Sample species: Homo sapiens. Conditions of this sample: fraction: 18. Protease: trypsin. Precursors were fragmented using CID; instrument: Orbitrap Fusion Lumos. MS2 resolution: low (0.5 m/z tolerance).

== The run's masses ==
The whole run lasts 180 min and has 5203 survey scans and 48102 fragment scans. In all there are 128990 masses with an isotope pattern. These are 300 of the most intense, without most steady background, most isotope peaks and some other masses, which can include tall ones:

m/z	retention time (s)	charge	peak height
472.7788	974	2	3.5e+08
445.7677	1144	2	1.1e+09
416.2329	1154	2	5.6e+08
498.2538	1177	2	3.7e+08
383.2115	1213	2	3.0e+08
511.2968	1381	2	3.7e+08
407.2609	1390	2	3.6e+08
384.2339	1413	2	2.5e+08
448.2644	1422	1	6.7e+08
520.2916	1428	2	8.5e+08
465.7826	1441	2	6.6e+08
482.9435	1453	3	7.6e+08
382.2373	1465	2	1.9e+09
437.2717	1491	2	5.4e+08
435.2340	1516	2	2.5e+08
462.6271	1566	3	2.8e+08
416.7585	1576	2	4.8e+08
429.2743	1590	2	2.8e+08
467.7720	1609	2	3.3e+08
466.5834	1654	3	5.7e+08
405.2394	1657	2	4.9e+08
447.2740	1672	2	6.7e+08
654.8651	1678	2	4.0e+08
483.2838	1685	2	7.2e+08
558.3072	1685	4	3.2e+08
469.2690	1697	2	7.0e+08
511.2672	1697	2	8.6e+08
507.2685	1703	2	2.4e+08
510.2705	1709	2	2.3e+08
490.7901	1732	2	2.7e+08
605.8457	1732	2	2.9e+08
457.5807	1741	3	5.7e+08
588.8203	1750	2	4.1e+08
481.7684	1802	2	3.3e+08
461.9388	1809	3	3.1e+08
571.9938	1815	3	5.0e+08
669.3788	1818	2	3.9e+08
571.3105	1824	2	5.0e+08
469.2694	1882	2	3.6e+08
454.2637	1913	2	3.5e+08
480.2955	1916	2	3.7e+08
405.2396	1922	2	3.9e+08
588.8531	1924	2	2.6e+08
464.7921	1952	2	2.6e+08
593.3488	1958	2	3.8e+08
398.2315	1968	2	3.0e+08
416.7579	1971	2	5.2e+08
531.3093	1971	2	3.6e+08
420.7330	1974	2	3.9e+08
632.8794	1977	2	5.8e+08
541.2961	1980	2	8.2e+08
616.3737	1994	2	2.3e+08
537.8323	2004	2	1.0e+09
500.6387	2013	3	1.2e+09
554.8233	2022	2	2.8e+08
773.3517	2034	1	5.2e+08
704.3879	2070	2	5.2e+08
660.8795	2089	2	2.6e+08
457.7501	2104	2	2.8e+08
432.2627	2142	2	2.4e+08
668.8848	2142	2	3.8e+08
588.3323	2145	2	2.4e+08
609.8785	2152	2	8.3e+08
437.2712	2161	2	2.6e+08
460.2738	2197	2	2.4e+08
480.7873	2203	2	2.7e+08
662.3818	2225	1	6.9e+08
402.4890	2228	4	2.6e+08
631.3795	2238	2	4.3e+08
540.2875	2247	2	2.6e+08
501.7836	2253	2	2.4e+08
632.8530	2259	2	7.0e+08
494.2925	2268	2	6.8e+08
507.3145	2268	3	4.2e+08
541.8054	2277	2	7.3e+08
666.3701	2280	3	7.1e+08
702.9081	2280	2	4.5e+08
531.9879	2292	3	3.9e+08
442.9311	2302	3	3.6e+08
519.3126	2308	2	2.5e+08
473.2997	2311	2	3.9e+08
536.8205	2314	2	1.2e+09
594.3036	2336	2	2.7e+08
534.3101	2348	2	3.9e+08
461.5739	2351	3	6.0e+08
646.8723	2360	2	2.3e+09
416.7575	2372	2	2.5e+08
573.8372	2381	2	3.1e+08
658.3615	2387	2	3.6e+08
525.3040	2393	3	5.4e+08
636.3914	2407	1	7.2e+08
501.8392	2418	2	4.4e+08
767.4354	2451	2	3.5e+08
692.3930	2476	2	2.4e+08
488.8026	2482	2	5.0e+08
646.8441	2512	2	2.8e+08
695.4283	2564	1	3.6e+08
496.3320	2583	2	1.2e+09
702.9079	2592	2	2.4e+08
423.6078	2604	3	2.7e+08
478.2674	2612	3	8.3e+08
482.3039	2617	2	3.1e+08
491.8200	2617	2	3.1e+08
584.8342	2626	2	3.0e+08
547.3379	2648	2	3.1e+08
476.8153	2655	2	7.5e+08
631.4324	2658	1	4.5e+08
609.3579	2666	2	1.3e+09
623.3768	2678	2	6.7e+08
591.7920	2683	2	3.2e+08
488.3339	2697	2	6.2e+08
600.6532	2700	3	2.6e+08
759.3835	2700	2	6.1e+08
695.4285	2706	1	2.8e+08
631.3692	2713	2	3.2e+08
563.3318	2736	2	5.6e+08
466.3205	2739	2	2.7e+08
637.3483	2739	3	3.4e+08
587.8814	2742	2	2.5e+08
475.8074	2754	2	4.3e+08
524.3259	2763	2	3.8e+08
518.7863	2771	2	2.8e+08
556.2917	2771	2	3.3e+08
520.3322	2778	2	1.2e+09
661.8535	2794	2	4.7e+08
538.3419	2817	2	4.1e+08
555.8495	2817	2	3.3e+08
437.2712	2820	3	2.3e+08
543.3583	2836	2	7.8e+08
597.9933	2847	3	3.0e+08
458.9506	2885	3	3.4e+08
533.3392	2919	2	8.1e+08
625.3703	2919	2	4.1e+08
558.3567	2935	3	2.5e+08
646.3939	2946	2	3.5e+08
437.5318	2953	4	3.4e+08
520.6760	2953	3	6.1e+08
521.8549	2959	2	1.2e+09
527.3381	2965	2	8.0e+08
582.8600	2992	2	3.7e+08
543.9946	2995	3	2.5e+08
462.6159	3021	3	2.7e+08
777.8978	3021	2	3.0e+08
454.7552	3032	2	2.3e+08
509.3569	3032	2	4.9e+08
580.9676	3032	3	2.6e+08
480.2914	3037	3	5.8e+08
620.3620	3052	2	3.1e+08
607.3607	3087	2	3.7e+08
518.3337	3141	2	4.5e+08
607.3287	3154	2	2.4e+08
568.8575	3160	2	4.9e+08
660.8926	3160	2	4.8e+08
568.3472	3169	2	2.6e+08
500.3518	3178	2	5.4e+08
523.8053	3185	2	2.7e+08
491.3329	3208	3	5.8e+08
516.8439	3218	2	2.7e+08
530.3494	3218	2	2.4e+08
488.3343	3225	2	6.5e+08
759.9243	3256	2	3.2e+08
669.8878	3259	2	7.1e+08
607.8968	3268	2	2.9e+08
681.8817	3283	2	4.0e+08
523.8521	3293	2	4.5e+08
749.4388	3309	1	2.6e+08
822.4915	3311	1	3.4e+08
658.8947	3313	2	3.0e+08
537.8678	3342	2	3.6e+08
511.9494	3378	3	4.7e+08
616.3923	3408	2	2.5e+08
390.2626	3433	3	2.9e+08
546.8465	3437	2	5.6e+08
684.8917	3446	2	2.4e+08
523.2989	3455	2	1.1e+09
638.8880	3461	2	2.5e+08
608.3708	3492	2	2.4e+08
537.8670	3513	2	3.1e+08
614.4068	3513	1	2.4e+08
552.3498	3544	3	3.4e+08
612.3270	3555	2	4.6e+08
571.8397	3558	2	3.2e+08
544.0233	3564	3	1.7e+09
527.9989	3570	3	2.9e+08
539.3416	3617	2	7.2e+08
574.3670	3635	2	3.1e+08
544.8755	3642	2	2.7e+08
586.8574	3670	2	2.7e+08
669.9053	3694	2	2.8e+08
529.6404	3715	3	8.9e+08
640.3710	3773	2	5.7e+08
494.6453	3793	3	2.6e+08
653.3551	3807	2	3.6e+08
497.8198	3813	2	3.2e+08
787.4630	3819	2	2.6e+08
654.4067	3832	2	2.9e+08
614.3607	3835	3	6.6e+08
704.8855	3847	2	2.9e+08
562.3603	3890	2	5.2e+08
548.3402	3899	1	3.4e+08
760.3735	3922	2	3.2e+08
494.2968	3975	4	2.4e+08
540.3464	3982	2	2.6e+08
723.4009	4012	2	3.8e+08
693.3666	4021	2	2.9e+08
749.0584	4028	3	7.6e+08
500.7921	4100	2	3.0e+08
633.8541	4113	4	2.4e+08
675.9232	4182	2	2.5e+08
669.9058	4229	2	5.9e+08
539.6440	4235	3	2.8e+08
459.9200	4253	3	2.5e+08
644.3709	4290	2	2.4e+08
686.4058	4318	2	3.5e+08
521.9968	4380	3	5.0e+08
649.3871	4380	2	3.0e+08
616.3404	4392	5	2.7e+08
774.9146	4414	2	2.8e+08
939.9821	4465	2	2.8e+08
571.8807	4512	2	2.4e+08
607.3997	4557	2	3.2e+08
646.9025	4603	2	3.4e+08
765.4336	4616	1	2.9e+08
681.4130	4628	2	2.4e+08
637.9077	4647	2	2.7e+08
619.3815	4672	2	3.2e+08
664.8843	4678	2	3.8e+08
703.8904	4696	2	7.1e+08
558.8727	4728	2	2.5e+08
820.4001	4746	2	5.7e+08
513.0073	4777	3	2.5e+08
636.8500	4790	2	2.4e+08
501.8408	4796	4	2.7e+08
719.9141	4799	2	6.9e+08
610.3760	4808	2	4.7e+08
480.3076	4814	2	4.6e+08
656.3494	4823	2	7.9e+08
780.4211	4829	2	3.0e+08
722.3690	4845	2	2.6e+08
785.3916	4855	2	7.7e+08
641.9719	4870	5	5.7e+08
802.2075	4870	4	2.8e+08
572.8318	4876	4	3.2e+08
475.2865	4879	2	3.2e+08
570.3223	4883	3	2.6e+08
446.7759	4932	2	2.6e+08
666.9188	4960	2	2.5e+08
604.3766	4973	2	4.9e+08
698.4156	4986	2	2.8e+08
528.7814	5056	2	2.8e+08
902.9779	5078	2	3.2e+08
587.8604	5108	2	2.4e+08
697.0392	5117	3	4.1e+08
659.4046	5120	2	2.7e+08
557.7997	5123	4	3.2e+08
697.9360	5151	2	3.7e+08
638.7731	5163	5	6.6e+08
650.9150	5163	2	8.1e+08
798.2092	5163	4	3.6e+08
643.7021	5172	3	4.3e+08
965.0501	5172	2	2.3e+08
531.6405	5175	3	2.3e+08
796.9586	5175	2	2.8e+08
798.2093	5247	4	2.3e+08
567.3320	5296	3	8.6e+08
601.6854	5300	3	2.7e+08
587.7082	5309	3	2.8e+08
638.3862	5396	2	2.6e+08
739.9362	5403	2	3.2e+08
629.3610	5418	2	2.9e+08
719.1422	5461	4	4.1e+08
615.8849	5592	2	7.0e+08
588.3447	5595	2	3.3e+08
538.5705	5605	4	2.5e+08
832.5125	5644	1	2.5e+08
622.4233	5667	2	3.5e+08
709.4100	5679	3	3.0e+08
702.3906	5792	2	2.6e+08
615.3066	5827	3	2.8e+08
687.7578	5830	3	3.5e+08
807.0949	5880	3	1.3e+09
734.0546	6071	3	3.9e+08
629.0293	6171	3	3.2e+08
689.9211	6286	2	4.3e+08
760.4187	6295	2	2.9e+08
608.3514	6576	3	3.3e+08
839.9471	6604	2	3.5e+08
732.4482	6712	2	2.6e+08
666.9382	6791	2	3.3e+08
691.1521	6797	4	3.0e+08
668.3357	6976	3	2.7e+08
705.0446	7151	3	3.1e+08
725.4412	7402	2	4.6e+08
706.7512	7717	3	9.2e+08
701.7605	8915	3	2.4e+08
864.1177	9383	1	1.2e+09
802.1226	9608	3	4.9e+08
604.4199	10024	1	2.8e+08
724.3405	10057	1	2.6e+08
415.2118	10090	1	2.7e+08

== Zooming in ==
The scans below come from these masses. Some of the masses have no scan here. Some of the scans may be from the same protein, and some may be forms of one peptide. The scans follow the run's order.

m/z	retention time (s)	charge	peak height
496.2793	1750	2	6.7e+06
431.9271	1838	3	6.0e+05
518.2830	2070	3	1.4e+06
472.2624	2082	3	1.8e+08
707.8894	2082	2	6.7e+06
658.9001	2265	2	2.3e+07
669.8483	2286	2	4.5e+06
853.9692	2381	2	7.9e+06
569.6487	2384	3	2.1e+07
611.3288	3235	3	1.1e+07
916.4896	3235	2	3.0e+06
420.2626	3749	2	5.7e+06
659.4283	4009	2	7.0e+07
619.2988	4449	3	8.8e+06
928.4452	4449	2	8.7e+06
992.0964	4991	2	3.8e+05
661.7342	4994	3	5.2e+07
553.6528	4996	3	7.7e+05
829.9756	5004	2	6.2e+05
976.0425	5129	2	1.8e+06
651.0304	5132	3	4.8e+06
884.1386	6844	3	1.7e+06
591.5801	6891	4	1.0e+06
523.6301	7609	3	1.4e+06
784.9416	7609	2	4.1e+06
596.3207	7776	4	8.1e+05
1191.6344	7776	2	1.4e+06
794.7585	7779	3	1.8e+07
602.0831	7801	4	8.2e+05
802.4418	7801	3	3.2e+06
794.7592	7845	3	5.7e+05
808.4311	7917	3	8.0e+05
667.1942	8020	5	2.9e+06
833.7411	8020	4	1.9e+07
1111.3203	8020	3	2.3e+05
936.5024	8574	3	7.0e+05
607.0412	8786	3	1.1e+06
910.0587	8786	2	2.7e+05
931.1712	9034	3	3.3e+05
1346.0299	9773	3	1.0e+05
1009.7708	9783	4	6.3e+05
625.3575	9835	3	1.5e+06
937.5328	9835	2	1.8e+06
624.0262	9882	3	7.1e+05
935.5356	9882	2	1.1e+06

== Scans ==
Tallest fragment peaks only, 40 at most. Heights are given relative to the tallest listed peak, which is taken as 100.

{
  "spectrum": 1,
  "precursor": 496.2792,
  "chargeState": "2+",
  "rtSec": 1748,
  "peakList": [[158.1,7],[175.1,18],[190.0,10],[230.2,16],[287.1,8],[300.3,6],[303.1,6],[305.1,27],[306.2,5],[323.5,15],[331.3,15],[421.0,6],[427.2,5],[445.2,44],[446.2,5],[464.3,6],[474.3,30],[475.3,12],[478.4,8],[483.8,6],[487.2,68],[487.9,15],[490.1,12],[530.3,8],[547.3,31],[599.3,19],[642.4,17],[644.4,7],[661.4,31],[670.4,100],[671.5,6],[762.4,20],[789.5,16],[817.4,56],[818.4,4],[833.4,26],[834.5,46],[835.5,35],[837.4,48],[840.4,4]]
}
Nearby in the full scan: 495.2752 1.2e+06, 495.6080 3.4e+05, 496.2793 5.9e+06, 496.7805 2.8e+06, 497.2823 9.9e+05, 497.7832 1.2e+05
Candidate: [+229.1629]-TNPGAFR
Certainty: 95%
Peaks accounted for:
175.1	y1
547.3	y5
661.4	y6
445.2	b2
599.3	b4
670.4	b5
817.4	b6
158.1	y1-NH3
305.1	y2-NH3
530.3	y5-NH3
644.4	y6-NH3
427.2	b2-H2O
303.1	a1
642.4	a5
789.5	a6
331.3	b1 or y6++
487.2	p-H2O++
446.2	b2 M+1
671.5	b5 M+1
818.4	b6 M+1

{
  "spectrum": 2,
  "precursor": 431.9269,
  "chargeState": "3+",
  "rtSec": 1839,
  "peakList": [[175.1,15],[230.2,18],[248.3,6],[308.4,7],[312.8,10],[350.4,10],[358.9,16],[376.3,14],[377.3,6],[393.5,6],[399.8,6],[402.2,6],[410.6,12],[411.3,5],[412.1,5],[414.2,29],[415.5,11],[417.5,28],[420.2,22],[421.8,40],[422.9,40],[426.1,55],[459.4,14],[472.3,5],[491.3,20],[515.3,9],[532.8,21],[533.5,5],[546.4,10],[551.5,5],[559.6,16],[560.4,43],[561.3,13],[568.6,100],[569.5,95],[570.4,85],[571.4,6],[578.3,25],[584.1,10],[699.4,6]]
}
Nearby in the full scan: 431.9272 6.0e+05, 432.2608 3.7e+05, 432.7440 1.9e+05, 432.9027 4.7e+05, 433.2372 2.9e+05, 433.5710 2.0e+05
Candidate: [+229.1629]-FNSPSK[+229.1629]R
Certainty: 80%
Next best: anything else, probability 20%
Peaks accounted for:
175.1	y1
358.9	y4++
402.2	y5++
459.4	y6++
491.3	b2
578.3	b3
560.4	b6++
515.3	y2-NH3
551.5	b6-H2O++
426.1	p-H2O+++

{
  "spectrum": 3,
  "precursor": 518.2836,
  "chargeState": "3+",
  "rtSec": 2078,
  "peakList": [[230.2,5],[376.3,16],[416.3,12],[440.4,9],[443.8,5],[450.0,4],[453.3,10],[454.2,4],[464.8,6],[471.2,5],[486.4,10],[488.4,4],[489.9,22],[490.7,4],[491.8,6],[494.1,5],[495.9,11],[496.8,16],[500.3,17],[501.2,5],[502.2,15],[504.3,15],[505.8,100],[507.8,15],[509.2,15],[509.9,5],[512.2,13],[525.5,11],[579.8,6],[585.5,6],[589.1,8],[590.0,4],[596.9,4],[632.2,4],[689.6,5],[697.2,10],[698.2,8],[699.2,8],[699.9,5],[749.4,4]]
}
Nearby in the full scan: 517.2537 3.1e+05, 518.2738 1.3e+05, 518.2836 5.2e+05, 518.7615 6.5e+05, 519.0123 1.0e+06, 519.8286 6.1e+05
Candidate: [+229.1629]-GSPYGSAEAQK[+229.1629]
Certainty: 90%
Peaks accounted for:
376.3	y1
504.3	y2
471.2	b3
489.9	b8++
525.5	b9++
589.1	b10++
453.3	b3-H2O
416.3	b7-H2O++
454.2	b3-H2O M+1

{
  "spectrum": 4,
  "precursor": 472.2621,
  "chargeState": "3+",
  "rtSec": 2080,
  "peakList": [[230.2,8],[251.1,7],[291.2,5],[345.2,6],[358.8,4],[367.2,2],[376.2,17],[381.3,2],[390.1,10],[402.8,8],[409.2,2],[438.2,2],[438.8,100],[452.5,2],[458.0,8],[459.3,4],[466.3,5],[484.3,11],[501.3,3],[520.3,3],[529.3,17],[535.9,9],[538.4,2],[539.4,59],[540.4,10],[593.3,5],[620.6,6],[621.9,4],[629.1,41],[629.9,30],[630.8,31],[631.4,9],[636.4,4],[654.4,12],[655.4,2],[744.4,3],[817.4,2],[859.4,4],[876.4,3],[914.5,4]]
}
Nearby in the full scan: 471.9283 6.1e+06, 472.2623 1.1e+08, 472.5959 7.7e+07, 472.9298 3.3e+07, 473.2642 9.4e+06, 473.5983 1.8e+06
Candidate: [+229.1629]-DRPYDYK[+229.1629]
Certainty: 99%
Peaks accounted for:
376.2	y1
539.4	y2
654.4	y3
817.4	y4
914.5	y5
458.0	y5++
535.9	y6++
345.2	b1
501.3	b2
251.1	b2++
381.3	b4++
876.4	b5
438.8	b5++
520.3	b6++
636.4	y3-H2O
484.3	b2-NH3
744.4	b4-NH3
859.4	b5-NH3
466.3	p-H2O+++
540.4	y2 M+1
655.4	y3 M+1

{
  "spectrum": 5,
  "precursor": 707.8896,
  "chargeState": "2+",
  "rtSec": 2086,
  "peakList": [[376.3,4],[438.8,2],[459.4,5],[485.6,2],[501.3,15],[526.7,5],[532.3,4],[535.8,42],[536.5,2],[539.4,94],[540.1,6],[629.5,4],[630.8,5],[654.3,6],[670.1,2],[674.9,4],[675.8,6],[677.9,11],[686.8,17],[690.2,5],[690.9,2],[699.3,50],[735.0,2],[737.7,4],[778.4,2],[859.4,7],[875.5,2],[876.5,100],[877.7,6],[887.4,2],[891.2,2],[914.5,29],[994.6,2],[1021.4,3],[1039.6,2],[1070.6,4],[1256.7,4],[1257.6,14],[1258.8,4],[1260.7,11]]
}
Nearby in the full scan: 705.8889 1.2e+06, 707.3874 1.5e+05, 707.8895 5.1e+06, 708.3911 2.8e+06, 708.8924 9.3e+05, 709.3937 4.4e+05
The same neutral mass as scan 4, at another charge and at about the same time. Recurring here: that scan's b2, b5, y1, y2, y3, y5 and y6++.
Candidate: [+229.1629]-DRPYDYK[+229.1629]
Certainty: 98%
Peaks accounted for:
376.3	y1
539.4	y2
654.3	y3
914.5	y5
1070.6	y6
535.8	y6++
501.3	b2
876.5	b5
1039.6	b6
859.4	b5-NH3
1021.4	b6-H2O
699.3	p-H2O++
877.7	b5 M+1

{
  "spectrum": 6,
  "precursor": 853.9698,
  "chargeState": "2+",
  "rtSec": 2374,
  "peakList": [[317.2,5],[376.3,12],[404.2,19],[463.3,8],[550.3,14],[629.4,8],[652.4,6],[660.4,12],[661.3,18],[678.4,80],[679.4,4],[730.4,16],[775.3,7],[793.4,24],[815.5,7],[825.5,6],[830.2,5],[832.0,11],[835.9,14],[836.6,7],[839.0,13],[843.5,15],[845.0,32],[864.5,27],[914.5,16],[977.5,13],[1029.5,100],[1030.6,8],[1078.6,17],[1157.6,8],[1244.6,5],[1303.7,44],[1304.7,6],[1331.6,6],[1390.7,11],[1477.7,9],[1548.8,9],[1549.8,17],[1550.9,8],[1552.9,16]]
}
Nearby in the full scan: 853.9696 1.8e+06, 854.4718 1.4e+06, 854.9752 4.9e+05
Candidate: [+229.1629]-SSPQTLADQSSK[+229.1629]
Certainty: 99%
Peaks accounted for:
376.3	y1
463.3	y2
550.3	y3
678.4	y4
793.4	y5
864.5	y6
977.5	y7
1078.6	y8
1303.7	y10
652.4	y10++
1390.7	y11
317.2	b1
404.2	b2
629.4	b4
730.4	b5
843.5	b6
914.5	b7
1029.5	b8
1157.6	b9
1244.6	b10
1331.6	b11
660.4	y4-H2O
661.3	y4-NH3
775.3	y5-H2O
825.5	b6-H2O
815.5	a6
845.0	p-H2O++
679.4	y4 M+1
1030.6	b8 M+1
1304.7	y10 M+1

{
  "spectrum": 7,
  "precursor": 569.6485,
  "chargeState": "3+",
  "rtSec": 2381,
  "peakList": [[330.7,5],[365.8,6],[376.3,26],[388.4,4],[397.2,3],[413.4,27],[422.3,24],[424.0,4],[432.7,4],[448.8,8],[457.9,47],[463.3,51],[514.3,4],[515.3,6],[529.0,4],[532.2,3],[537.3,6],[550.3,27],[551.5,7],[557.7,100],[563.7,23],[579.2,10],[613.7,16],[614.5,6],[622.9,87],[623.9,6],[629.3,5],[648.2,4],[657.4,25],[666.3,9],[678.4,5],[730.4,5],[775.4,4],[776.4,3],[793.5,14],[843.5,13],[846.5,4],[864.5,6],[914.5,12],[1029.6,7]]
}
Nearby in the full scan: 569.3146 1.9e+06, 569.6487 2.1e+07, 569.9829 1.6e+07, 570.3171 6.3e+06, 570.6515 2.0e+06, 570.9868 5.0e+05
Same neutral mass as scan 6, in a different charge state and at about the same time. Recurring here: scan 6's b7, b8, y1, y2, y3, y4, y5 and y6.
Candidate: [+229.1629]-SSPQTLADQSSK[+229.1629]
Certainty: 99%
Peaks accounted for:
376.3	y1
463.3	y2
550.3	y3
678.4	y4
793.5	y5
397.2	y5++
864.5	y6
432.7	y6++
629.3	b4
730.4	b5
843.5	b6
422.3	b6++
914.5	b7
457.9	b7++
1029.6	b8
515.3	b8++
579.2	b9++
622.9	b10++
666.3	b11++
775.4	y5-H2O
846.5	y6-H2O
413.4	b6-H2O++
448.8	b7-H2O++
657.4	b11-H2O++
563.7	p-H2O+++
551.5	y3 M+1

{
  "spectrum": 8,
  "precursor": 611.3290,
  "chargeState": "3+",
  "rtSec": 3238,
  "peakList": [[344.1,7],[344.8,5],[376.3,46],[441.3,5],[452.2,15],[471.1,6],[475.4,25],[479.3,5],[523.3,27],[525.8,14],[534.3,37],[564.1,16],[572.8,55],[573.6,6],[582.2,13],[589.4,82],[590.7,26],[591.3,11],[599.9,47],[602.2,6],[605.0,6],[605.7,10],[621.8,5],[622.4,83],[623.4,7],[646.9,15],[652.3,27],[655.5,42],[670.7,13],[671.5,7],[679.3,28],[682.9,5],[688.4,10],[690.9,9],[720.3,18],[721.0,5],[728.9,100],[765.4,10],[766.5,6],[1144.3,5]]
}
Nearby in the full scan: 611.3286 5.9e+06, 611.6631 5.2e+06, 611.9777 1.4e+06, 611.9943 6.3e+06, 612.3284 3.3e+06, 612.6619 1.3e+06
Candidate: [+229.1629]-AC[+47.9847]AELHQNVNVK[+229.1629]
Certainty: 90%
Peaks accounted for:
376.3	y1
475.4	y2
589.4	y3
688.4	y4
344.8	y4++
534.3	y7++
591.3	y8++
655.5	y9++
690.9	y10++
452.2	b2
523.3	b3
652.3	b4
765.4	b5
572.8	b8++
622.4	b9++
679.3	b10++
728.9	b11++
671.5	y4-NH3
564.1	b8-H2O++
720.3	b11-H2O++ or b11-NH3++
605.7	p-H2O+++

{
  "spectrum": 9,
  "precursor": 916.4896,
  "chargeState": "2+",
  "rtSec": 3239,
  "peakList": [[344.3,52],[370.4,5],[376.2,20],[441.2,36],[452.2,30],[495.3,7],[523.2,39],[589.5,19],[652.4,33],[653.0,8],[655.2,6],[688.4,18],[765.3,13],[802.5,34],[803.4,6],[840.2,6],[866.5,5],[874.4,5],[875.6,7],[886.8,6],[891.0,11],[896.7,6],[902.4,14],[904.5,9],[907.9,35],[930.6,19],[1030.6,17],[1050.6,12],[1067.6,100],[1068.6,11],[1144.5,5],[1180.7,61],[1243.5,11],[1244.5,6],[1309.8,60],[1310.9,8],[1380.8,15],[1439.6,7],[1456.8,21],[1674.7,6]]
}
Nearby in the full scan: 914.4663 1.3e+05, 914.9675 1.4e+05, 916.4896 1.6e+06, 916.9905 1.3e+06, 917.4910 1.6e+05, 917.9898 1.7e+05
The same neutral mass as scan 8, at another charge and at about the same time. The peaks in common include scan 8's b2, b3, b4, b5, y1, y3 and y4.
Candidate: [+229.1629]-AC[+47.9847]AELHQNVNVK[+229.1629]
Certainty: 90%
Peaks accounted for:
376.2	y1
589.5	y3
688.4	y4
802.5	y5
930.6	y6
1067.6	y7
1180.7	y8
1309.8	y9
1380.8	y10
452.2	b2
523.2	b3
652.4	b4
765.3	b5
902.4	b6
1030.6	b7
1144.5	b8
1243.5	b9
1456.8	b11
1050.6	y7-NH3
1439.6	b11-NH3
495.3	a3
874.4	a6
907.9	p-H2O++
803.4	y5 M+1
1068.6	y7 M+1
1244.5	b9 M+1
1310.9	y9 M+1

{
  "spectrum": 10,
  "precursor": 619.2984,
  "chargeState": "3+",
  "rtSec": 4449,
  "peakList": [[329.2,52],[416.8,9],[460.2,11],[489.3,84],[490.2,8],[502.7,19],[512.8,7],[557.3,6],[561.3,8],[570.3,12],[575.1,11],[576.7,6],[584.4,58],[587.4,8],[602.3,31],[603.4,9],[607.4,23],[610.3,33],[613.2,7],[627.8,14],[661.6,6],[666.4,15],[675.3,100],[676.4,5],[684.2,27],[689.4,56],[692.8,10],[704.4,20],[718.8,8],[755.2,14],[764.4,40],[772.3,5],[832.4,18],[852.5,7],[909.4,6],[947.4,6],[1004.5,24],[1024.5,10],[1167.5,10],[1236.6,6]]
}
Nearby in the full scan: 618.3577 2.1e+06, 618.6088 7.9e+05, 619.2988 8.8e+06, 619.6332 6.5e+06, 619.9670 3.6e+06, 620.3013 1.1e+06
Candidate: [+229.1629]-TEPFQDGYSLC[+57.0215]PGR
Certainty: 99%
Peaks accounted for:
329.2	y3
489.3	y4
602.3	y5
689.4	y6
852.5	y7
909.4	y8
1024.5	y9
512.8	y9++
576.7	y10++
460.2	b2
557.3	b3
704.4	b4
832.4	b5
416.8	b5++
947.4	b6
1004.5	b7
502.7	b7++
1167.5	b8
627.8	b9++
684.2	b10++
764.4	b11++
1236.6	b9-H2O
675.3	b10-H2O++
584.4	b8++ or y5-H2O
490.2	y4 M+1
603.4	y5 M+1

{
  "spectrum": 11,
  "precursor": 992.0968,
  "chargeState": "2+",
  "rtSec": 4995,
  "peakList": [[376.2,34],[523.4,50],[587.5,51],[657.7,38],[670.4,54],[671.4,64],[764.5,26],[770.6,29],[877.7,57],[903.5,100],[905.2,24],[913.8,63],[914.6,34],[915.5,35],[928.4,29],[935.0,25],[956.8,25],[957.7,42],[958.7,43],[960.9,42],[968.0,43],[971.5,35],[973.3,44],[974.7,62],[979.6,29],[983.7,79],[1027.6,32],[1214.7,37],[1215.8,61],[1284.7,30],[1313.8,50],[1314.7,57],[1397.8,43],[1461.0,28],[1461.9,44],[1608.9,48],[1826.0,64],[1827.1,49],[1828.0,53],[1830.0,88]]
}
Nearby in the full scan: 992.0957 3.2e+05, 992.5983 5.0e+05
Candidate: [+229.1629]-K[+229.1629]LQEQEVFFK[+229.1629]
Certainty: 99%
Peaks accounted for:
376.2	y1
523.4	y2
670.4	y3
587.5	b1
957.7	b4
1214.7	b6
1313.8	b7
1461.0	b8

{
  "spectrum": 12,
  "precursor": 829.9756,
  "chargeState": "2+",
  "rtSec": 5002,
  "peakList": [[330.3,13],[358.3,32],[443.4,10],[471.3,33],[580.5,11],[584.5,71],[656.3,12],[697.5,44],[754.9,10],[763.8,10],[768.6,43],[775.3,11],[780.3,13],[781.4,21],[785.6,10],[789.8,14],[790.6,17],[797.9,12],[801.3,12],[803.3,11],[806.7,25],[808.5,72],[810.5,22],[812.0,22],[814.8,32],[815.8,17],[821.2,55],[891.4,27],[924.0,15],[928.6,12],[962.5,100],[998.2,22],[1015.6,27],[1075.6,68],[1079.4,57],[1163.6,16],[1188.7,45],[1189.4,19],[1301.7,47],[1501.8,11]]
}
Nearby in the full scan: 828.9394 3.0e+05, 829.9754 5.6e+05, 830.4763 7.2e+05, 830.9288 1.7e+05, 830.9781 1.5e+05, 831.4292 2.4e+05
Candidate: [+229.1629]-QILIAC[+57.0215]SPVSSVR
Certainty: 99%
Peaks accounted for:
891.4	y8
962.5	y9
1075.6	y10
1188.7	y11
1301.7	y12
358.3	b1
471.3	b2
584.5	b3
697.5	b4
768.6	b5
928.6	b6
1015.6	b7
330.3	a1
443.4	a2
821.2	p-H2O++

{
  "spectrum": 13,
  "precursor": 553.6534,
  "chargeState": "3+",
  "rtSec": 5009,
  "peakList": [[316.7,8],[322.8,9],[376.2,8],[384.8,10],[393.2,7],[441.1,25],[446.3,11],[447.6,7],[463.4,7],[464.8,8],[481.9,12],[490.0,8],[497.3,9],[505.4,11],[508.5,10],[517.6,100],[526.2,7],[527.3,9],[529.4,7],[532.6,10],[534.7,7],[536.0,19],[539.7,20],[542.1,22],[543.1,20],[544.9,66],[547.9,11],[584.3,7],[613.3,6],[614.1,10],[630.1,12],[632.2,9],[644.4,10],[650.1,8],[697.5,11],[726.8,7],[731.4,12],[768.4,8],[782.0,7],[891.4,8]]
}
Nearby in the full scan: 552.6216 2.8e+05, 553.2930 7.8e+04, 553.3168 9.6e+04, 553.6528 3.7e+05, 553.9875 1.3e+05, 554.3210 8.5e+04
Same neutral mass as scan 12, at another charge and at about the same time. The peaks in common include scan 12's b3, b4, b5 and y8.
Candidate: [+229.1629]-QILIAC[+57.0215]SPVSSVR
Certainty: 90%
Peaks accounted for:
644.4	y6
322.8	y6++
731.4	y7
891.4	y8
446.3	y8++
481.9	y9++
584.3	b3
697.5	b4
768.4	b5
464.8	b6++
508.5	b7++
650.1	b10++

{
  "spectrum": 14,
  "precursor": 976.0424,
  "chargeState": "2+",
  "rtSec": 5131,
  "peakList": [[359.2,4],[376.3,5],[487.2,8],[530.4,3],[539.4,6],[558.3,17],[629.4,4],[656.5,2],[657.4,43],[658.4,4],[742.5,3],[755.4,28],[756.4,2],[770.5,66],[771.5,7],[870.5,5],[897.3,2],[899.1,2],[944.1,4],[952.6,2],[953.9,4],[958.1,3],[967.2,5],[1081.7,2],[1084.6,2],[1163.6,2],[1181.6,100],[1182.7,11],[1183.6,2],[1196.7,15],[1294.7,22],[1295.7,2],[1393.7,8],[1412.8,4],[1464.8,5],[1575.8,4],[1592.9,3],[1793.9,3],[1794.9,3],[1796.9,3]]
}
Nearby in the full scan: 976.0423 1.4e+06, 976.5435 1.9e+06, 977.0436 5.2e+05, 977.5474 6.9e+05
Candidate: [+229.1629]-EQAVIPLTDSEYK[+229.1629]
Certainty: 99%
Peaks accounted for:
376.3	y1
539.4	y2
755.4	y4
870.5	y5
1084.6	y7
1181.6	y8
1294.7	y9
1393.7	y10
1464.8	y11
1592.9	y12
487.2	b2
558.3	b3
657.4	b4
770.5	b5
1081.7	b8
1196.7	b9
1412.8	b11
1163.6	y8-H2O
530.4	a3
629.4	a4
742.5	a5
952.6	a7
967.2	p-H2O++
658.4	b4 M+1
756.4	y4 M+1
771.5	b5 M+1
1182.7	y8 M+1
1295.7	y9 M+1

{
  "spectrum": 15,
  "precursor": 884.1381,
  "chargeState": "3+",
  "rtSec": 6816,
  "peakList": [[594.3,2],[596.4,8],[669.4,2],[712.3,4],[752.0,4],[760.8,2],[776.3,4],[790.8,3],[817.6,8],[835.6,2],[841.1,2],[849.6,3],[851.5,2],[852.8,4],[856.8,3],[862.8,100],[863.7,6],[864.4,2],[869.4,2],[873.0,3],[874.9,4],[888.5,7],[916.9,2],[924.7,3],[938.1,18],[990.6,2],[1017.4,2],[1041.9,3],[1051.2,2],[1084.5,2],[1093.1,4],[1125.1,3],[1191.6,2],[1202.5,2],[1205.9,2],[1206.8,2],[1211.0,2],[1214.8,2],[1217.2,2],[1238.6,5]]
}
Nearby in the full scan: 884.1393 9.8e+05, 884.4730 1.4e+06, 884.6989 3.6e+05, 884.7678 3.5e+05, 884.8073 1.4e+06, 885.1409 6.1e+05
Candidate: [+229.1629]-GDTSMLK[+229.1629]PTLMAAVPEIM[+15.9949]DR
Certainty: 90%
Peaks accounted for:
776.3	y6
1017.4	y9
1125.1	y18++
1191.6	b7
596.4	b7++
752.0	b10++
817.6	b11++
888.5	b13++
938.1	b14++
1051.2	b16++
1238.6	b19++

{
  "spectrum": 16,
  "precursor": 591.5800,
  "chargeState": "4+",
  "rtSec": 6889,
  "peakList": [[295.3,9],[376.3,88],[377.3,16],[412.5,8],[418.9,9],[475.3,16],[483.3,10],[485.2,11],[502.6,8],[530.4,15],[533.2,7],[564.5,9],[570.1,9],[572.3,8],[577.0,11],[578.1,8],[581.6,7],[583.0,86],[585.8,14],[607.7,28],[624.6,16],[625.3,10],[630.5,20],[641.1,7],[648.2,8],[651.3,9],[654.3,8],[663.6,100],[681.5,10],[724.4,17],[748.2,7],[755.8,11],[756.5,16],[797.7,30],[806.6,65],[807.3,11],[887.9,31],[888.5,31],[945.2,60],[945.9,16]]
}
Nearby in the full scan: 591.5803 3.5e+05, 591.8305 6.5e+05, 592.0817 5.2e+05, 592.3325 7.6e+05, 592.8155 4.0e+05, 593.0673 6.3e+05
Candidate: [+229.1629]-FGVLELQEHLDTYNVK[+229.1629]
Certainty: 99%
Peaks accounted for:
376.3	y1
475.3	y2
295.3	y3++
530.4	y11+++
533.2	b3
888.5	b6
755.8	b11++
806.6	b12++
887.9	b13++
945.2	b14++
572.3	y3-NH3
564.5	b8-H2O++
797.7	b12-H2O++

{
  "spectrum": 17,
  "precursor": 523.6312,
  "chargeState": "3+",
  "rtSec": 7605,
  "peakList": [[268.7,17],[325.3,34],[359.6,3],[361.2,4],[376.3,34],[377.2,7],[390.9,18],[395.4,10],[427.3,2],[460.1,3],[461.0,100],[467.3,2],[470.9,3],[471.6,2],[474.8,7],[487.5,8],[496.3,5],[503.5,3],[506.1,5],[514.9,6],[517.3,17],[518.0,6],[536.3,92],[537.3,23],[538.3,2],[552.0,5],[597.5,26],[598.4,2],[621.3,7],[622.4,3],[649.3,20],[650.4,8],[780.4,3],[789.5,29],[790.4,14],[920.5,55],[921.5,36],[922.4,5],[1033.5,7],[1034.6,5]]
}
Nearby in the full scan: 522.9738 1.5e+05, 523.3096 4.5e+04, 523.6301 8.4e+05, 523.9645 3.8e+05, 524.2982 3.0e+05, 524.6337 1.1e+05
Candidate: [+229.1629]-MLFPAMLC[+57.0215]K[+229.1629]
Certainty: 99%
Peaks accounted for:
376.3	y1
536.3	y2
268.7	y2++
649.3	y3
325.3	y3++
780.4	y4
390.9	y4++
474.8	y6++
361.2	b1
621.3	b3
789.5	b5
395.4	b5++
920.5	b6
461.0	b6++
1033.5	b7
517.3	b7++
597.5	b8++
377.2	y1 M+1
537.3	y2 M+1
622.4	b3 M+1
650.4	y3 M+1
790.4	b5 M+1
921.5	b6 M+1
1034.6	b7 M+1

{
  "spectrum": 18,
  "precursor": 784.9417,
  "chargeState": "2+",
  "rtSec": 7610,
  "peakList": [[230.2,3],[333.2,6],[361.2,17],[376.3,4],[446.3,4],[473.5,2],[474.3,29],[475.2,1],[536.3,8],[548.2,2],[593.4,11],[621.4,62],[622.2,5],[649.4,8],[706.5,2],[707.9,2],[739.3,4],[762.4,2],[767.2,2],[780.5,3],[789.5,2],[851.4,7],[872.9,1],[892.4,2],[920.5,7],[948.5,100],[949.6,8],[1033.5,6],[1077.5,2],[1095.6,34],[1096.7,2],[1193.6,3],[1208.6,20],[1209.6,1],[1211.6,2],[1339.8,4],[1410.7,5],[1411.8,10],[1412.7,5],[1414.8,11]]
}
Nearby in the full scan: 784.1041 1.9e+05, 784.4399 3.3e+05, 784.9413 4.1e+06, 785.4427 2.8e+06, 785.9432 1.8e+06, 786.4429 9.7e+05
Same neutral mass as scan 17, at another charge and at about the same time. Shared peaks include scan 17's b3, b5, b6, b7, y1, y2, y3 and y4.
Candidate: [+229.1629]-MLFPAMLC[+57.0215]K[+229.1629]
Certainty: 99%
Peaks accounted for:
376.3	y1
536.3	y2
649.4	y3
780.5	y4
851.4	y5
948.5	y6
1095.6	y7
1208.6	y8
361.2	b1
474.3	b2
621.4	b3
789.5	b5
920.5	b6
1033.5	b7
1193.6	b8
762.4	y4-H2O
333.2	a1
446.3	a2
593.4	a3
475.2	b2 M+1
622.2	b3 M+1
949.6	y6 M+1
1096.7	y7 M+1
1209.6	y8 M+1

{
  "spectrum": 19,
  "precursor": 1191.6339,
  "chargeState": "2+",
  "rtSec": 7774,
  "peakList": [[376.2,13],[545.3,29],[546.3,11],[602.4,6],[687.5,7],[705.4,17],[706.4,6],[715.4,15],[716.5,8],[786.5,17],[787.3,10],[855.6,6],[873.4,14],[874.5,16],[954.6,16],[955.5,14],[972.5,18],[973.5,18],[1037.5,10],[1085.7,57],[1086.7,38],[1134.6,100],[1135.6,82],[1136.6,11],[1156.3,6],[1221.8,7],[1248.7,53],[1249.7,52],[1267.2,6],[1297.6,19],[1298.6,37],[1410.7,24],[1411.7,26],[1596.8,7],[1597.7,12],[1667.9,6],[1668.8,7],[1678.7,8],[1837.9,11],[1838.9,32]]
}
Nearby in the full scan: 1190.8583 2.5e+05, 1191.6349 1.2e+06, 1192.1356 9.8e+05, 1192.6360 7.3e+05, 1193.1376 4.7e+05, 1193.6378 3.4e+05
Candidate: [+229.1629]-SLDGLASVLYPGC[+57.0215]DTLDK[+229.1629]
Certainty: 99%
Peaks accounted for:
376.2	y1
705.4	y4
1037.5	y7
1134.6	y8
1297.6	y9
1410.7	y10
1596.8	y12
1667.9	y13
1837.9	y15
545.3	b3
602.4	b4
715.4	b5
786.5	b6
873.4	b7
972.5	b8
1085.7	b9
1248.7	b10
855.6	b7-H2O
954.6	b8-H2O
546.3	b3 M+1
706.4	y4 M+1
716.5	b5 M+1
787.3	b6 M+1
1086.7	b9 M+1
1135.6	y8 M+1
1249.7	b10 M+1
1411.7	y10 M+1
1668.8	y13 M+1

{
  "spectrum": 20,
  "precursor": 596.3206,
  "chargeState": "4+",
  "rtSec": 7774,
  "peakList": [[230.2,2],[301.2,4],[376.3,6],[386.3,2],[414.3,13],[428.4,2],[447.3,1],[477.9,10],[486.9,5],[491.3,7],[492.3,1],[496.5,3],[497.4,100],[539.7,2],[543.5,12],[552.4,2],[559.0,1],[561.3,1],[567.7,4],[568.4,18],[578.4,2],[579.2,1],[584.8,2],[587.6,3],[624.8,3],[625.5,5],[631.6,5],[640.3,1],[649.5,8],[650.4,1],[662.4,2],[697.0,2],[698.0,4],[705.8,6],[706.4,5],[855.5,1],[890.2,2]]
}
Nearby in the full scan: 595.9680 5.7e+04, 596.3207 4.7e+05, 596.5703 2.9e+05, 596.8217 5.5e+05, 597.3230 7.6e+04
Candidate: [+229.1629]-SLDGLASVLYPGC[+57.0215]DTLDK[+229.1629]
Certainty: 90%
Peaks accounted for:
376.3	y1
491.3	y2
567.7	y8++
649.5	y9++
705.8	y10++
543.5	b9++
624.8	b10++
477.9	b8-H2O++
492.3	y2 M+1

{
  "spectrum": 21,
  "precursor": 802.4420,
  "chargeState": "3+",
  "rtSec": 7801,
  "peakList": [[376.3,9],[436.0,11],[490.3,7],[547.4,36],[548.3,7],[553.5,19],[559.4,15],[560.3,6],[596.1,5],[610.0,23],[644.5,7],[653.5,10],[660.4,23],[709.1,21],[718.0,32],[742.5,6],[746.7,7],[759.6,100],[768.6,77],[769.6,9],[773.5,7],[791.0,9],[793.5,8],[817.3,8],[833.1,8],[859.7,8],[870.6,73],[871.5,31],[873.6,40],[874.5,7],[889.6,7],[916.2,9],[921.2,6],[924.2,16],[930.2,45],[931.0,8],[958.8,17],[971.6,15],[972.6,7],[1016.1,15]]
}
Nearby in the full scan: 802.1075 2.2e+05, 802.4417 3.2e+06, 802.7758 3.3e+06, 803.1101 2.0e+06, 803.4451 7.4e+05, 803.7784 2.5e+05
Candidate: [+229.1629]-TLDFHFDISETPIIGNK[+229.1629]
Certainty: 99%
Peaks accounted for:
376.3	y1
490.3	y2
547.4	y3
660.4	y4
773.5	y5
870.6	y6
436.0	y6++
971.6	y7
924.2	y14++
559.4	b3
553.5	b7++
610.0	b8++
653.5	b9++
718.0	b10++
768.6	b11++
817.3	b12++
873.6	b13++
930.2	b14++
958.8	b15++
644.5	b9-H2O++
759.6	b11-H2O++
548.3	y3 M+1
560.3	b3 M+1
871.5	y6 M+1

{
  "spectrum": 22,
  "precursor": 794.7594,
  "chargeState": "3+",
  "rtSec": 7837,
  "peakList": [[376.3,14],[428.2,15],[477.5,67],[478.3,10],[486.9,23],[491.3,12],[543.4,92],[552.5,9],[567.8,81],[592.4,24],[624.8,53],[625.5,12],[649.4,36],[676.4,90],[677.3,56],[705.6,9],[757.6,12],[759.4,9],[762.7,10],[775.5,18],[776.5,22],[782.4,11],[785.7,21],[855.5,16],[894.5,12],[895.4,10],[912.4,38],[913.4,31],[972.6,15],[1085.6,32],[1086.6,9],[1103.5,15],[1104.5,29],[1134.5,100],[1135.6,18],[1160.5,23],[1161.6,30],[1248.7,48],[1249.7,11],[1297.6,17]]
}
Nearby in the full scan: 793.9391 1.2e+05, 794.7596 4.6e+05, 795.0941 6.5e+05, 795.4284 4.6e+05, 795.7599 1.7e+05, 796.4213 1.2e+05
The same neutral mass as scan 20, in a different charge state. Shared peaks include scan 20's b9++, b10++, y1, y2, y8++ and y9++.
Candidate: [+229.1629]-SLDGLASVLYPGC[+57.0215]DTLDK[+229.1629]
Certainty: 90%
Peaks accounted for:
376.3	y1
491.3	y2
1134.5	y8
567.8	y8++
1297.6	y9
649.4	y9++
972.6	b8
486.9	b8++
1085.6	b9
543.4	b9++
1248.7	b10
624.8	b10++
782.4	b13++
855.5	b7-H2O
705.6	y4 or y10++
1086.6	b9 M+1
1135.6	y8 M+1
1249.7	b10 M+1

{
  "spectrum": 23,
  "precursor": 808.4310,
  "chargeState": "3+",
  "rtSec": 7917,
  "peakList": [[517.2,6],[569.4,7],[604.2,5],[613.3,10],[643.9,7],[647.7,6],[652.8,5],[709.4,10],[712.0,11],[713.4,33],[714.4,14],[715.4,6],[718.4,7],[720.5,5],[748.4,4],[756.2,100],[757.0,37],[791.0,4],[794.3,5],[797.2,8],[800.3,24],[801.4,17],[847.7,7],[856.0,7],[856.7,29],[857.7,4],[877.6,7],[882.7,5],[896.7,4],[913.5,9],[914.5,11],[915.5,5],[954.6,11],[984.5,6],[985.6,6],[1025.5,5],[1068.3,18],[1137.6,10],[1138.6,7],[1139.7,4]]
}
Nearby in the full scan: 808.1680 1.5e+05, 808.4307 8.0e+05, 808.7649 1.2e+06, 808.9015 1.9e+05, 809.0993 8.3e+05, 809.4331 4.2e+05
Candidate: [+229.1629]-NIYQEFLSSQALSPVNIDR
Certainty: 90%
Peaks accounted for:
517.2	y4
713.4	y6
800.3	y7
913.5	y8
984.5	y9
643.9	y12++
748.4	b4
877.6	b5
1137.6	b7
756.2	b11++
856.0	b13++
714.4	y6 M+1
1138.6	b7 M+1

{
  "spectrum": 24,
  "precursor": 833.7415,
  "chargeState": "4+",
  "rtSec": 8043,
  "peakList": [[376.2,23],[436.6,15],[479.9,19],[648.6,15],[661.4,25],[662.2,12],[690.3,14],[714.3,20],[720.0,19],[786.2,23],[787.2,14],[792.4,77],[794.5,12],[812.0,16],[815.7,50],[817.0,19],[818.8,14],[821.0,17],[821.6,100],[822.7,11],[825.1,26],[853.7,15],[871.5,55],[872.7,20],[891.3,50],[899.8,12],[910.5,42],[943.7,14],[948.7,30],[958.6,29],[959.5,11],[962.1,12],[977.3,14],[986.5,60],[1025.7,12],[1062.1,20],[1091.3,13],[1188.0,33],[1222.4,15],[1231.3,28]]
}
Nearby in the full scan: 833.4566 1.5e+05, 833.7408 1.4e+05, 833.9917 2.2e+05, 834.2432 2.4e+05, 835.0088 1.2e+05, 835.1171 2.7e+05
Candidate: [+229.1629]-DVVHLDLK[+229.1629]PQNILLTSESPLGDIK[+229.1629]
Certainty: 90%
Peaks accounted for:
376.2	y1
661.4	y4
871.5	y6
436.6	y6++
958.6	y7
479.9	y7++
690.3	b8++
1188.0	b17++
792.4	b17+++
1231.3	b18++
821.6	b18+++
891.3	b20+++
910.5	b21+++
948.7	b22+++
986.5	b23+++
1222.4	b18-H2O++
853.7	b19+++ or y6-H2O
872.7	y6 M+1
959.5	y7 M+1

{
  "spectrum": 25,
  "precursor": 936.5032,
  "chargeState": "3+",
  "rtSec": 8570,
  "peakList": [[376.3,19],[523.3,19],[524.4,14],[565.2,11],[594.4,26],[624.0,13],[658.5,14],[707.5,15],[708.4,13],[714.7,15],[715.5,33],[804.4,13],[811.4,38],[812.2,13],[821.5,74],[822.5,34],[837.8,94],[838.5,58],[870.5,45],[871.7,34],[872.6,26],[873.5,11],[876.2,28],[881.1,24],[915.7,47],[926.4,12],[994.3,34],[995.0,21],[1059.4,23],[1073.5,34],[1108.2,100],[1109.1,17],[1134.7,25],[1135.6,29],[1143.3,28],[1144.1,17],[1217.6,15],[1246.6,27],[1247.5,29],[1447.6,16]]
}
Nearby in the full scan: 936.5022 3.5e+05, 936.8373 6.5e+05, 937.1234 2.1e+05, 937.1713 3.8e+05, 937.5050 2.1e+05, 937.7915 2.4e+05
Candidate: [+229.1629]-QDM[+15.9949]PSEDVVSLQVSLINLAM[+15.9949]K[+229.1629]
Certainty: 90%
Peaks accounted for:
376.3	y1
523.3	y2
594.4	y3
707.5	y4
821.5	y5
1134.7	y8
804.4	b5
1246.6	b9
624.0	b9++
837.8	b13++
994.3	b16++
1143.3	b19++
658.5	b10-H2O++
822.5	y5 M+1

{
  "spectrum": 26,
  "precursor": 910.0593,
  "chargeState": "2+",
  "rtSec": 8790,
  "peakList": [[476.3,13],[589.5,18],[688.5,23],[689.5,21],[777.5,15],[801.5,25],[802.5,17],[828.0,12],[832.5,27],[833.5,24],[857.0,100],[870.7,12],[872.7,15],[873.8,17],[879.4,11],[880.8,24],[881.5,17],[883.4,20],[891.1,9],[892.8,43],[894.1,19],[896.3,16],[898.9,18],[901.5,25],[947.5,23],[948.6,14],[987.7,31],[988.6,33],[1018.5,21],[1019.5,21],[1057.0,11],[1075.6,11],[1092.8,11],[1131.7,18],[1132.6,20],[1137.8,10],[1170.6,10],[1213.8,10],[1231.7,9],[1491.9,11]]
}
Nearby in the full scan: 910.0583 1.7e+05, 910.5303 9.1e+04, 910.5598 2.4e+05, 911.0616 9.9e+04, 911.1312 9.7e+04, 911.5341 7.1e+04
Candidate: [+229.1629]-VFLVIADSLQQK[+229.1629]
Certainty: 99%
Peaks accounted for:
832.5	y5
947.5	y6
1018.5	y7
1131.7	y8
476.3	b2
589.5	b3
688.5	b4
801.5	b5
872.7	b6
987.7	b7
948.6	y6 M+1

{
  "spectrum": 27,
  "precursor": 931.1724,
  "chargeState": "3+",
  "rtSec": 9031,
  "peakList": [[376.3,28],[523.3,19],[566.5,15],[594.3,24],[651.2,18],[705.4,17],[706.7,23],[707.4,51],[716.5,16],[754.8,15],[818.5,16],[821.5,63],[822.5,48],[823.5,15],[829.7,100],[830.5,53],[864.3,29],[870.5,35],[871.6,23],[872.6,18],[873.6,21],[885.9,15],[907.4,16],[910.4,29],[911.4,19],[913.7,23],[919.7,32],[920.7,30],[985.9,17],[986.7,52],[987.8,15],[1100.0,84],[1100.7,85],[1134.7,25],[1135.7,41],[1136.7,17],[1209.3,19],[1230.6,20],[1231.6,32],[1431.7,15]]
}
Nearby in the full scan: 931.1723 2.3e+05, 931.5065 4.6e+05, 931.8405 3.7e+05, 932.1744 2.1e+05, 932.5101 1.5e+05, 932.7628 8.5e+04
Against scan 25, this peptide measures about 15.99 Da lighter. Shared peaks include that scan's y1, y2, y3, y4, y5 and y8. Moved by the same mass, divided by the ion's charge: scan 25's b9 to 1230.6, b13++ to 829.7, b16++ to 985.9.
Candidate: [+229.1629]-QDMPSEDVVSLQVSLINLAM[+15.9949]K[+229.1629]
Certainty: 90%
Peaks accounted for:
376.3	y1
523.3	y2
594.3	y3
707.4	y4
821.5	y5
1134.7	y8
566.5	b8++
1230.6	b9
829.7	b13++
985.9	b16++
1100.0	b18++

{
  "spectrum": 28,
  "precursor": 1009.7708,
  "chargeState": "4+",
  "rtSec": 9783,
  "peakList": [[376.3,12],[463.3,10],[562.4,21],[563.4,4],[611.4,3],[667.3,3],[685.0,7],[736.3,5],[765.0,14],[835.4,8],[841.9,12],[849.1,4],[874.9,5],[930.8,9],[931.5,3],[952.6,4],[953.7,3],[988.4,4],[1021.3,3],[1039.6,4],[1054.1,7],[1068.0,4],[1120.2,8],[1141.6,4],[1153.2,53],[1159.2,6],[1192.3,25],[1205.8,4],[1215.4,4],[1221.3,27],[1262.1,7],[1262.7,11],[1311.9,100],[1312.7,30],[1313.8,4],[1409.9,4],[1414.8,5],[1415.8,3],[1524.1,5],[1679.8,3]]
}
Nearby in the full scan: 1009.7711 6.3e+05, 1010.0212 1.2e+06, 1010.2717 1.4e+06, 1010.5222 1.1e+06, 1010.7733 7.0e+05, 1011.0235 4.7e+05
Candidate: [+229.1629]-IQEGEAHNIFC[+57.0215]PAYDC[+57.0215]FQLVPVDIIESVVSK[+229.1629]
Certainty: 99%
Peaks accounted for:
376.3	y1
463.3	y2
562.4	y3
1414.8	y11
611.4	b9++
685.0	b10++
765.0	b11++
849.1	b13++
930.8	b14++
988.4	b15++
1068.0	b16++
1141.6	b17++
1205.8	b18++
1262.1	b19++
1311.9	b20++
1409.9	b22++
563.4	y3 M+1
1415.8	y11 M+1

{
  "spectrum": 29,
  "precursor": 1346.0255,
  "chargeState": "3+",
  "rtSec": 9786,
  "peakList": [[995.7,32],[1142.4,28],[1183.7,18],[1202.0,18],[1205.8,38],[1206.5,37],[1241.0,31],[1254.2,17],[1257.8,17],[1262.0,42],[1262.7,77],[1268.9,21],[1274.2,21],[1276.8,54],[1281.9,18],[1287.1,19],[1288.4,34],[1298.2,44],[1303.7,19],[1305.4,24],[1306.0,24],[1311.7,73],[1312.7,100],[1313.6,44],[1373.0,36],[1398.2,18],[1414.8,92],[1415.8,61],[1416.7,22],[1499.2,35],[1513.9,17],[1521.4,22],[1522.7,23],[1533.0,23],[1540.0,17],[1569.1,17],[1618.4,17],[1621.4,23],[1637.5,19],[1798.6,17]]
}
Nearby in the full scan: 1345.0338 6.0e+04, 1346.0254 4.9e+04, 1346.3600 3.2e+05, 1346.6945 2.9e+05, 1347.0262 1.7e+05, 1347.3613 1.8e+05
Same neutral mass as scan 28, at another charge and at about the same time. Recurring here: that scan's b18++, b19++, b20++ and y11.
Candidate: [+229.1629]-IQEGEAHNIFC[+57.0215]PAYDC[+57.0215]FQLVPVDIIESVVSK[+229.1629]
Certainty: 60%
Next best: anything else, probability 40%
Peaks accounted for:
1414.8	y11
1513.9	y12
1206.5	y19++
1205.8	b18++
1262.0	b19++
1311.7	b20++
1415.8	y11 M+1

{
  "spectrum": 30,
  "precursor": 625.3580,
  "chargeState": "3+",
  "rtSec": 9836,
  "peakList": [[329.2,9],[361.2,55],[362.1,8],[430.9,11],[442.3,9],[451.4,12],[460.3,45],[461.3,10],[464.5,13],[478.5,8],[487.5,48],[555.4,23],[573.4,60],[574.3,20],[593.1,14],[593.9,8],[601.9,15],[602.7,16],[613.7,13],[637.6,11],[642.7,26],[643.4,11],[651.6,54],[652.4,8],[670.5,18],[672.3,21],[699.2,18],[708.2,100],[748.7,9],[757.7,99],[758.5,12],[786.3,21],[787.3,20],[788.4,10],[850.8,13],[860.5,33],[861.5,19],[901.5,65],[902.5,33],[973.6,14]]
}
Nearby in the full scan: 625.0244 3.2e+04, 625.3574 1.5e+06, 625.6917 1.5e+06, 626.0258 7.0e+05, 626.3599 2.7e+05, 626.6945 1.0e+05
Candidate: [+229.1629]-VLIDW[+3.9949]INDVLVGER
Certainty: 90%
Peaks accounted for:
361.2	y3
460.3	y4
573.4	y5
672.3	y6
901.5	y8
451.4	y8++
602.7	y10++
329.2	b1
442.3	b2
555.4	b3
670.5	b4
860.5	b5
430.9	b5++
973.6	b6
487.5	b6++
601.9	b8++
651.6	b9++
708.2	b10++
757.7	b11++
786.3	b12++
362.1	y3 M+1
461.3	y4 M+1
574.3	y5 M+1
861.5	b5 M+1
902.5	y8 M+1

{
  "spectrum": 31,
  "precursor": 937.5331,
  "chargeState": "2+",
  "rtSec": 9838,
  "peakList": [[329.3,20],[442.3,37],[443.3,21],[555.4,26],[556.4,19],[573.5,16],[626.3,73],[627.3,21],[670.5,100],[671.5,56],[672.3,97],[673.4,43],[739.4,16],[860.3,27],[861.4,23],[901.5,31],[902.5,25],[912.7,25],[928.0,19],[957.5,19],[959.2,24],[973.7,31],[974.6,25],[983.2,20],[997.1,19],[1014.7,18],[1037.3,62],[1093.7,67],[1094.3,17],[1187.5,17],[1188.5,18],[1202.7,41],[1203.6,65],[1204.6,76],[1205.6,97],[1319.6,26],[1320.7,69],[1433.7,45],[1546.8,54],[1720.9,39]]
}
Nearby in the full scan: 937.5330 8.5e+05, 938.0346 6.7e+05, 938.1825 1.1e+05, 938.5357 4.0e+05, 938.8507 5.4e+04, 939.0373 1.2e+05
Same neutral mass as scan 30, in a different charge state and at about the same time. Recurring here: that scan's b1, b2, b3, b4, b5, b6, y6 and y8.
Candidate: [+229.1629]-VLIDW[+3.9949]INDVLVGER
Certainty: 90%
Peaks accounted for:
672.3	y6
901.5	y8
1014.7	y9
1204.6	y10
1319.6	y11
329.3	b1
442.3	b2
555.4	b3
670.5	b4
860.3	b5
973.7	b6
1202.7	b8
1187.5	y10-NH3
671.5	b4 M+1
673.4	y6 M+1

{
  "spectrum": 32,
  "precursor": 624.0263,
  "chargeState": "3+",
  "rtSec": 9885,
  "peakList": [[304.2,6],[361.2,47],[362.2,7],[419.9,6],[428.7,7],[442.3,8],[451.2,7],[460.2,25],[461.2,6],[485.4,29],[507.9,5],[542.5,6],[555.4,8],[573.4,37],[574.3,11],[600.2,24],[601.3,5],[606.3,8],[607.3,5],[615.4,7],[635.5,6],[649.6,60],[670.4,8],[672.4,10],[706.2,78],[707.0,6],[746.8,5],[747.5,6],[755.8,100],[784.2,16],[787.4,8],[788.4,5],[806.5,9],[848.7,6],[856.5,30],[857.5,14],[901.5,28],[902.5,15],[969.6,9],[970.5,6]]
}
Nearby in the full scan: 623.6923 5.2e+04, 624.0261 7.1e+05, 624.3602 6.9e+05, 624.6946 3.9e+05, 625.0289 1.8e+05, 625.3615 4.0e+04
Relative to scan 31, the neutral mass is about 3.99 Da lighter. The peaks in common include scan 31's b3, b4, y6 and y8. Shifted by that mass: that scan's b5 to 856.5, b6 to 969.6.
Candidate: [+229.1629]-VLIDWINDVLVGER
Certainty: 99%
Peaks accounted for:
304.2	y2
361.2	y3
460.2	y4
573.4	y5
672.4	y6
787.4	y7
901.5	y8
451.2	y8++
507.9	y9++
555.4	b3
670.4	b4
856.5	b5
969.6	b6
485.4	b6++
542.5	b7++
600.2	b8++
649.6	b9++
706.2	b10++
755.8	b11++
784.2	b12++
362.2	y3 M+1
461.2	y4 M+1
574.3	y5 M+1
788.4	y7 M+1
857.5	b5 M+1
902.5	y8 M+1
970.5	b6 M+1

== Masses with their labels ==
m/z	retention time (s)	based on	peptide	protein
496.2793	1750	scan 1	[+229.1629]-TNPGAFR	FRYL
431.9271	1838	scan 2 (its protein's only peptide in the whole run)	[+229.1629]-FNSPSK[+229.1629]R (uncertain)	MDM4, if the peptide is right (rests on one peptide)
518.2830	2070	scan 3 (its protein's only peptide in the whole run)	[+229.1629]-GSPYGSAEAQK[+229.1629]	DCBLD1 (rests on one peptide)
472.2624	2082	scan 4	[+229.1629]-DRPYDYK[+229.1629]	SLK
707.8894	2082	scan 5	[+229.1629]-DRPYDYK[+229.1629]	SLK
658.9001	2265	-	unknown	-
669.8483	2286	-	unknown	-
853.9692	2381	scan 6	[+229.1629]-SSPQTLADQSSK[+229.1629]	ACSL3
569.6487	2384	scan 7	[+229.1629]-SSPQTLADQSSK[+229.1629]	ACSL3
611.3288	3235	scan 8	[+229.1629]-AC[+47.9847]AELHQNVNVK[+229.1629]	VPS35
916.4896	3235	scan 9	[+229.1629]-AC[+47.9847]AELHQNVNVK[+229.1629]	VPS35
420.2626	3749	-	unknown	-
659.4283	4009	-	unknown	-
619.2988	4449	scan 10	[+229.1629]-TEPFQDGYSLC[+57.0215]PGR	STK17A
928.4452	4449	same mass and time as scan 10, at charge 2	[+229.1629]-TEPFQDGYSLC[+57.0215]PGR	STK17A
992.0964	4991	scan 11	[+229.1629]-K[+229.1629]LQEQEVFFK[+229.1629]	SLK
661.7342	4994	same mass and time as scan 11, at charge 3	[+229.1629]-K[+229.1629]LQEQEVFFK[+229.1629]	SLK
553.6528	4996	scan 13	[+229.1629]-QILIAC[+57.0215]SPVSSVR	DNTTIP2
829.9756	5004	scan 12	[+229.1629]-QILIAC[+57.0215]SPVSSVR	DNTTIP2
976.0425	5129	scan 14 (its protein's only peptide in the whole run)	[+229.1629]-EQAVIPLTDSEYK[+229.1629]	OTUD7B (rests on one peptide)
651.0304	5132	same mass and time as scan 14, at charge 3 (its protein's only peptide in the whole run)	[+229.1629]-EQAVIPLTDSEYK[+229.1629]	OTUD7B (rests on one peptide)
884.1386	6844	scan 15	[+229.1629]-GDTSMLK[+229.1629]PTLMAAVPEIM[+15.9949]DR	ACSL3
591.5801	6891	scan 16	[+229.1629]-FGVLELQEHLDTYNVK[+229.1629]	FRYL
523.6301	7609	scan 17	[+229.1629]-MLFPAMLC[+57.0215]K[+229.1629]	APEH
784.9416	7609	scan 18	[+229.1629]-MLFPAMLC[+57.0215]K[+229.1629]	APEH
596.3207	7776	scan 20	[+229.1629]-SLDGLASVLYPGC[+57.0215]DTLDK[+229.1629]	ACSL3
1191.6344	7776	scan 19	[+229.1629]-SLDGLASVLYPGC[+57.0215]DTLDK[+229.1629]	ACSL3
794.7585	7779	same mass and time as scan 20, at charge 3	[+229.1629]-SLDGLASVLYPGC[+57.0215]DTLDK[+229.1629]	ACSL3
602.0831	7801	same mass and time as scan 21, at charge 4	[+229.1629]-TLDFHFDISETPIIGNK[+229.1629]	FRYL
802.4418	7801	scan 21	[+229.1629]-TLDFHFDISETPIIGNK[+229.1629]	FRYL
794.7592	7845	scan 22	[+229.1629]-SLDGLASVLYPGC[+57.0215]DTLDK[+229.1629]	ACSL3
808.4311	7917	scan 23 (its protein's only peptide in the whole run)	[+229.1629]-NIYQEFLSSQALSPVNIDR	RGS14 (rests on one peptide)
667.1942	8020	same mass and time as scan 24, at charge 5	[+229.1629]-DVVHLDLK[+229.1629]PQNILLTSESPLGDIK[+229.1629]	STK17A
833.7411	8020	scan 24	[+229.1629]-DVVHLDLK[+229.1629]PQNILLTSESPLGDIK[+229.1629]	STK17A
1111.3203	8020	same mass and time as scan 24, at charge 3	[+229.1629]-DVVHLDLK[+229.1629]PQNILLTSESPLGDIK[+229.1629]	STK17A
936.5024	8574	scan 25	[+229.1629]-QDM[+15.9949]PSEDVVSLQVSLINLAM[+15.9949]K[+229.1629]	VPS35
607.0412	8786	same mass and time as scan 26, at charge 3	[+229.1629]-VFLVIADSLQQK[+229.1629]	FRYL
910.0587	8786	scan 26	[+229.1629]-VFLVIADSLQQK[+229.1629]	FRYL
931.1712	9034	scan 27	[+229.1629]-QDMPSEDVVSLQVSLINLAM[+15.9949]K[+229.1629]	VPS35
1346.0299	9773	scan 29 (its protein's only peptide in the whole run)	[+229.1629]-IQEGEAHNIFC[+57.0215]PAYDC[+57.0215]FQLVPVDIIESVVSK[+229.1629] (uncertain)	ANKIB1, if the peptide is right (rests on one peptide)
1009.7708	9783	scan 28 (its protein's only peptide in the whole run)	[+229.1629]-IQEGEAHNIFC[+57.0215]PAYDC[+57.0215]FQLVPVDIIESVVSK[+229.1629]	ANKIB1 (rests on one peptide)
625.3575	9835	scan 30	[+229.1629]-VLIDW[+3.9949]INDVLVGER	PARVA
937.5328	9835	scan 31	[+229.1629]-VLIDW[+3.9949]INDVLVGER	PARVA
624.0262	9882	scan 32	[+229.1629]-VLIDWINDVLVGER	PARVA
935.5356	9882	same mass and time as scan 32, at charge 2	[+229.1629]-VLIDWINDVLVGER	PARVA

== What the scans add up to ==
- Scans 1, 16, 21 and 26: 4 peptides of Protein furry homolog-like (FRYL, O94915). These scans cover residues 453-464, 943-949, 2292-2308 and 2777-2792 of its 3013 residues.
- Scans 4, 5 and 11: 2 peptides of STE20-like serine/threonine-protein kinase (SLK, Q9H2G2). These scans cover residues 209-215 and 1196-1205 of its 1235 residues.
- Scans 6, 7, 15, 19, 20 and 22: 3 peptides of Fatty acid CoA ligase Acsl3 (ACSL3, O95573). These scans cover residues 73-90, 352-363 and 370-389 of its 720 residues.
- Scans 8, 9, 25 and 27: 2 peptides of Vacuolar protein sorting-associated protein 35 (VPS35, Q96QK1). These scans cover residues 285-296 and 340-360 of its 796 residues.
- Scans 10 and 24: 2 peptides of Serine/threonine-protein kinase 17A (STK17A, Q9UEE5). These scans cover residues 52-65 and 181-204 of its 414 residues.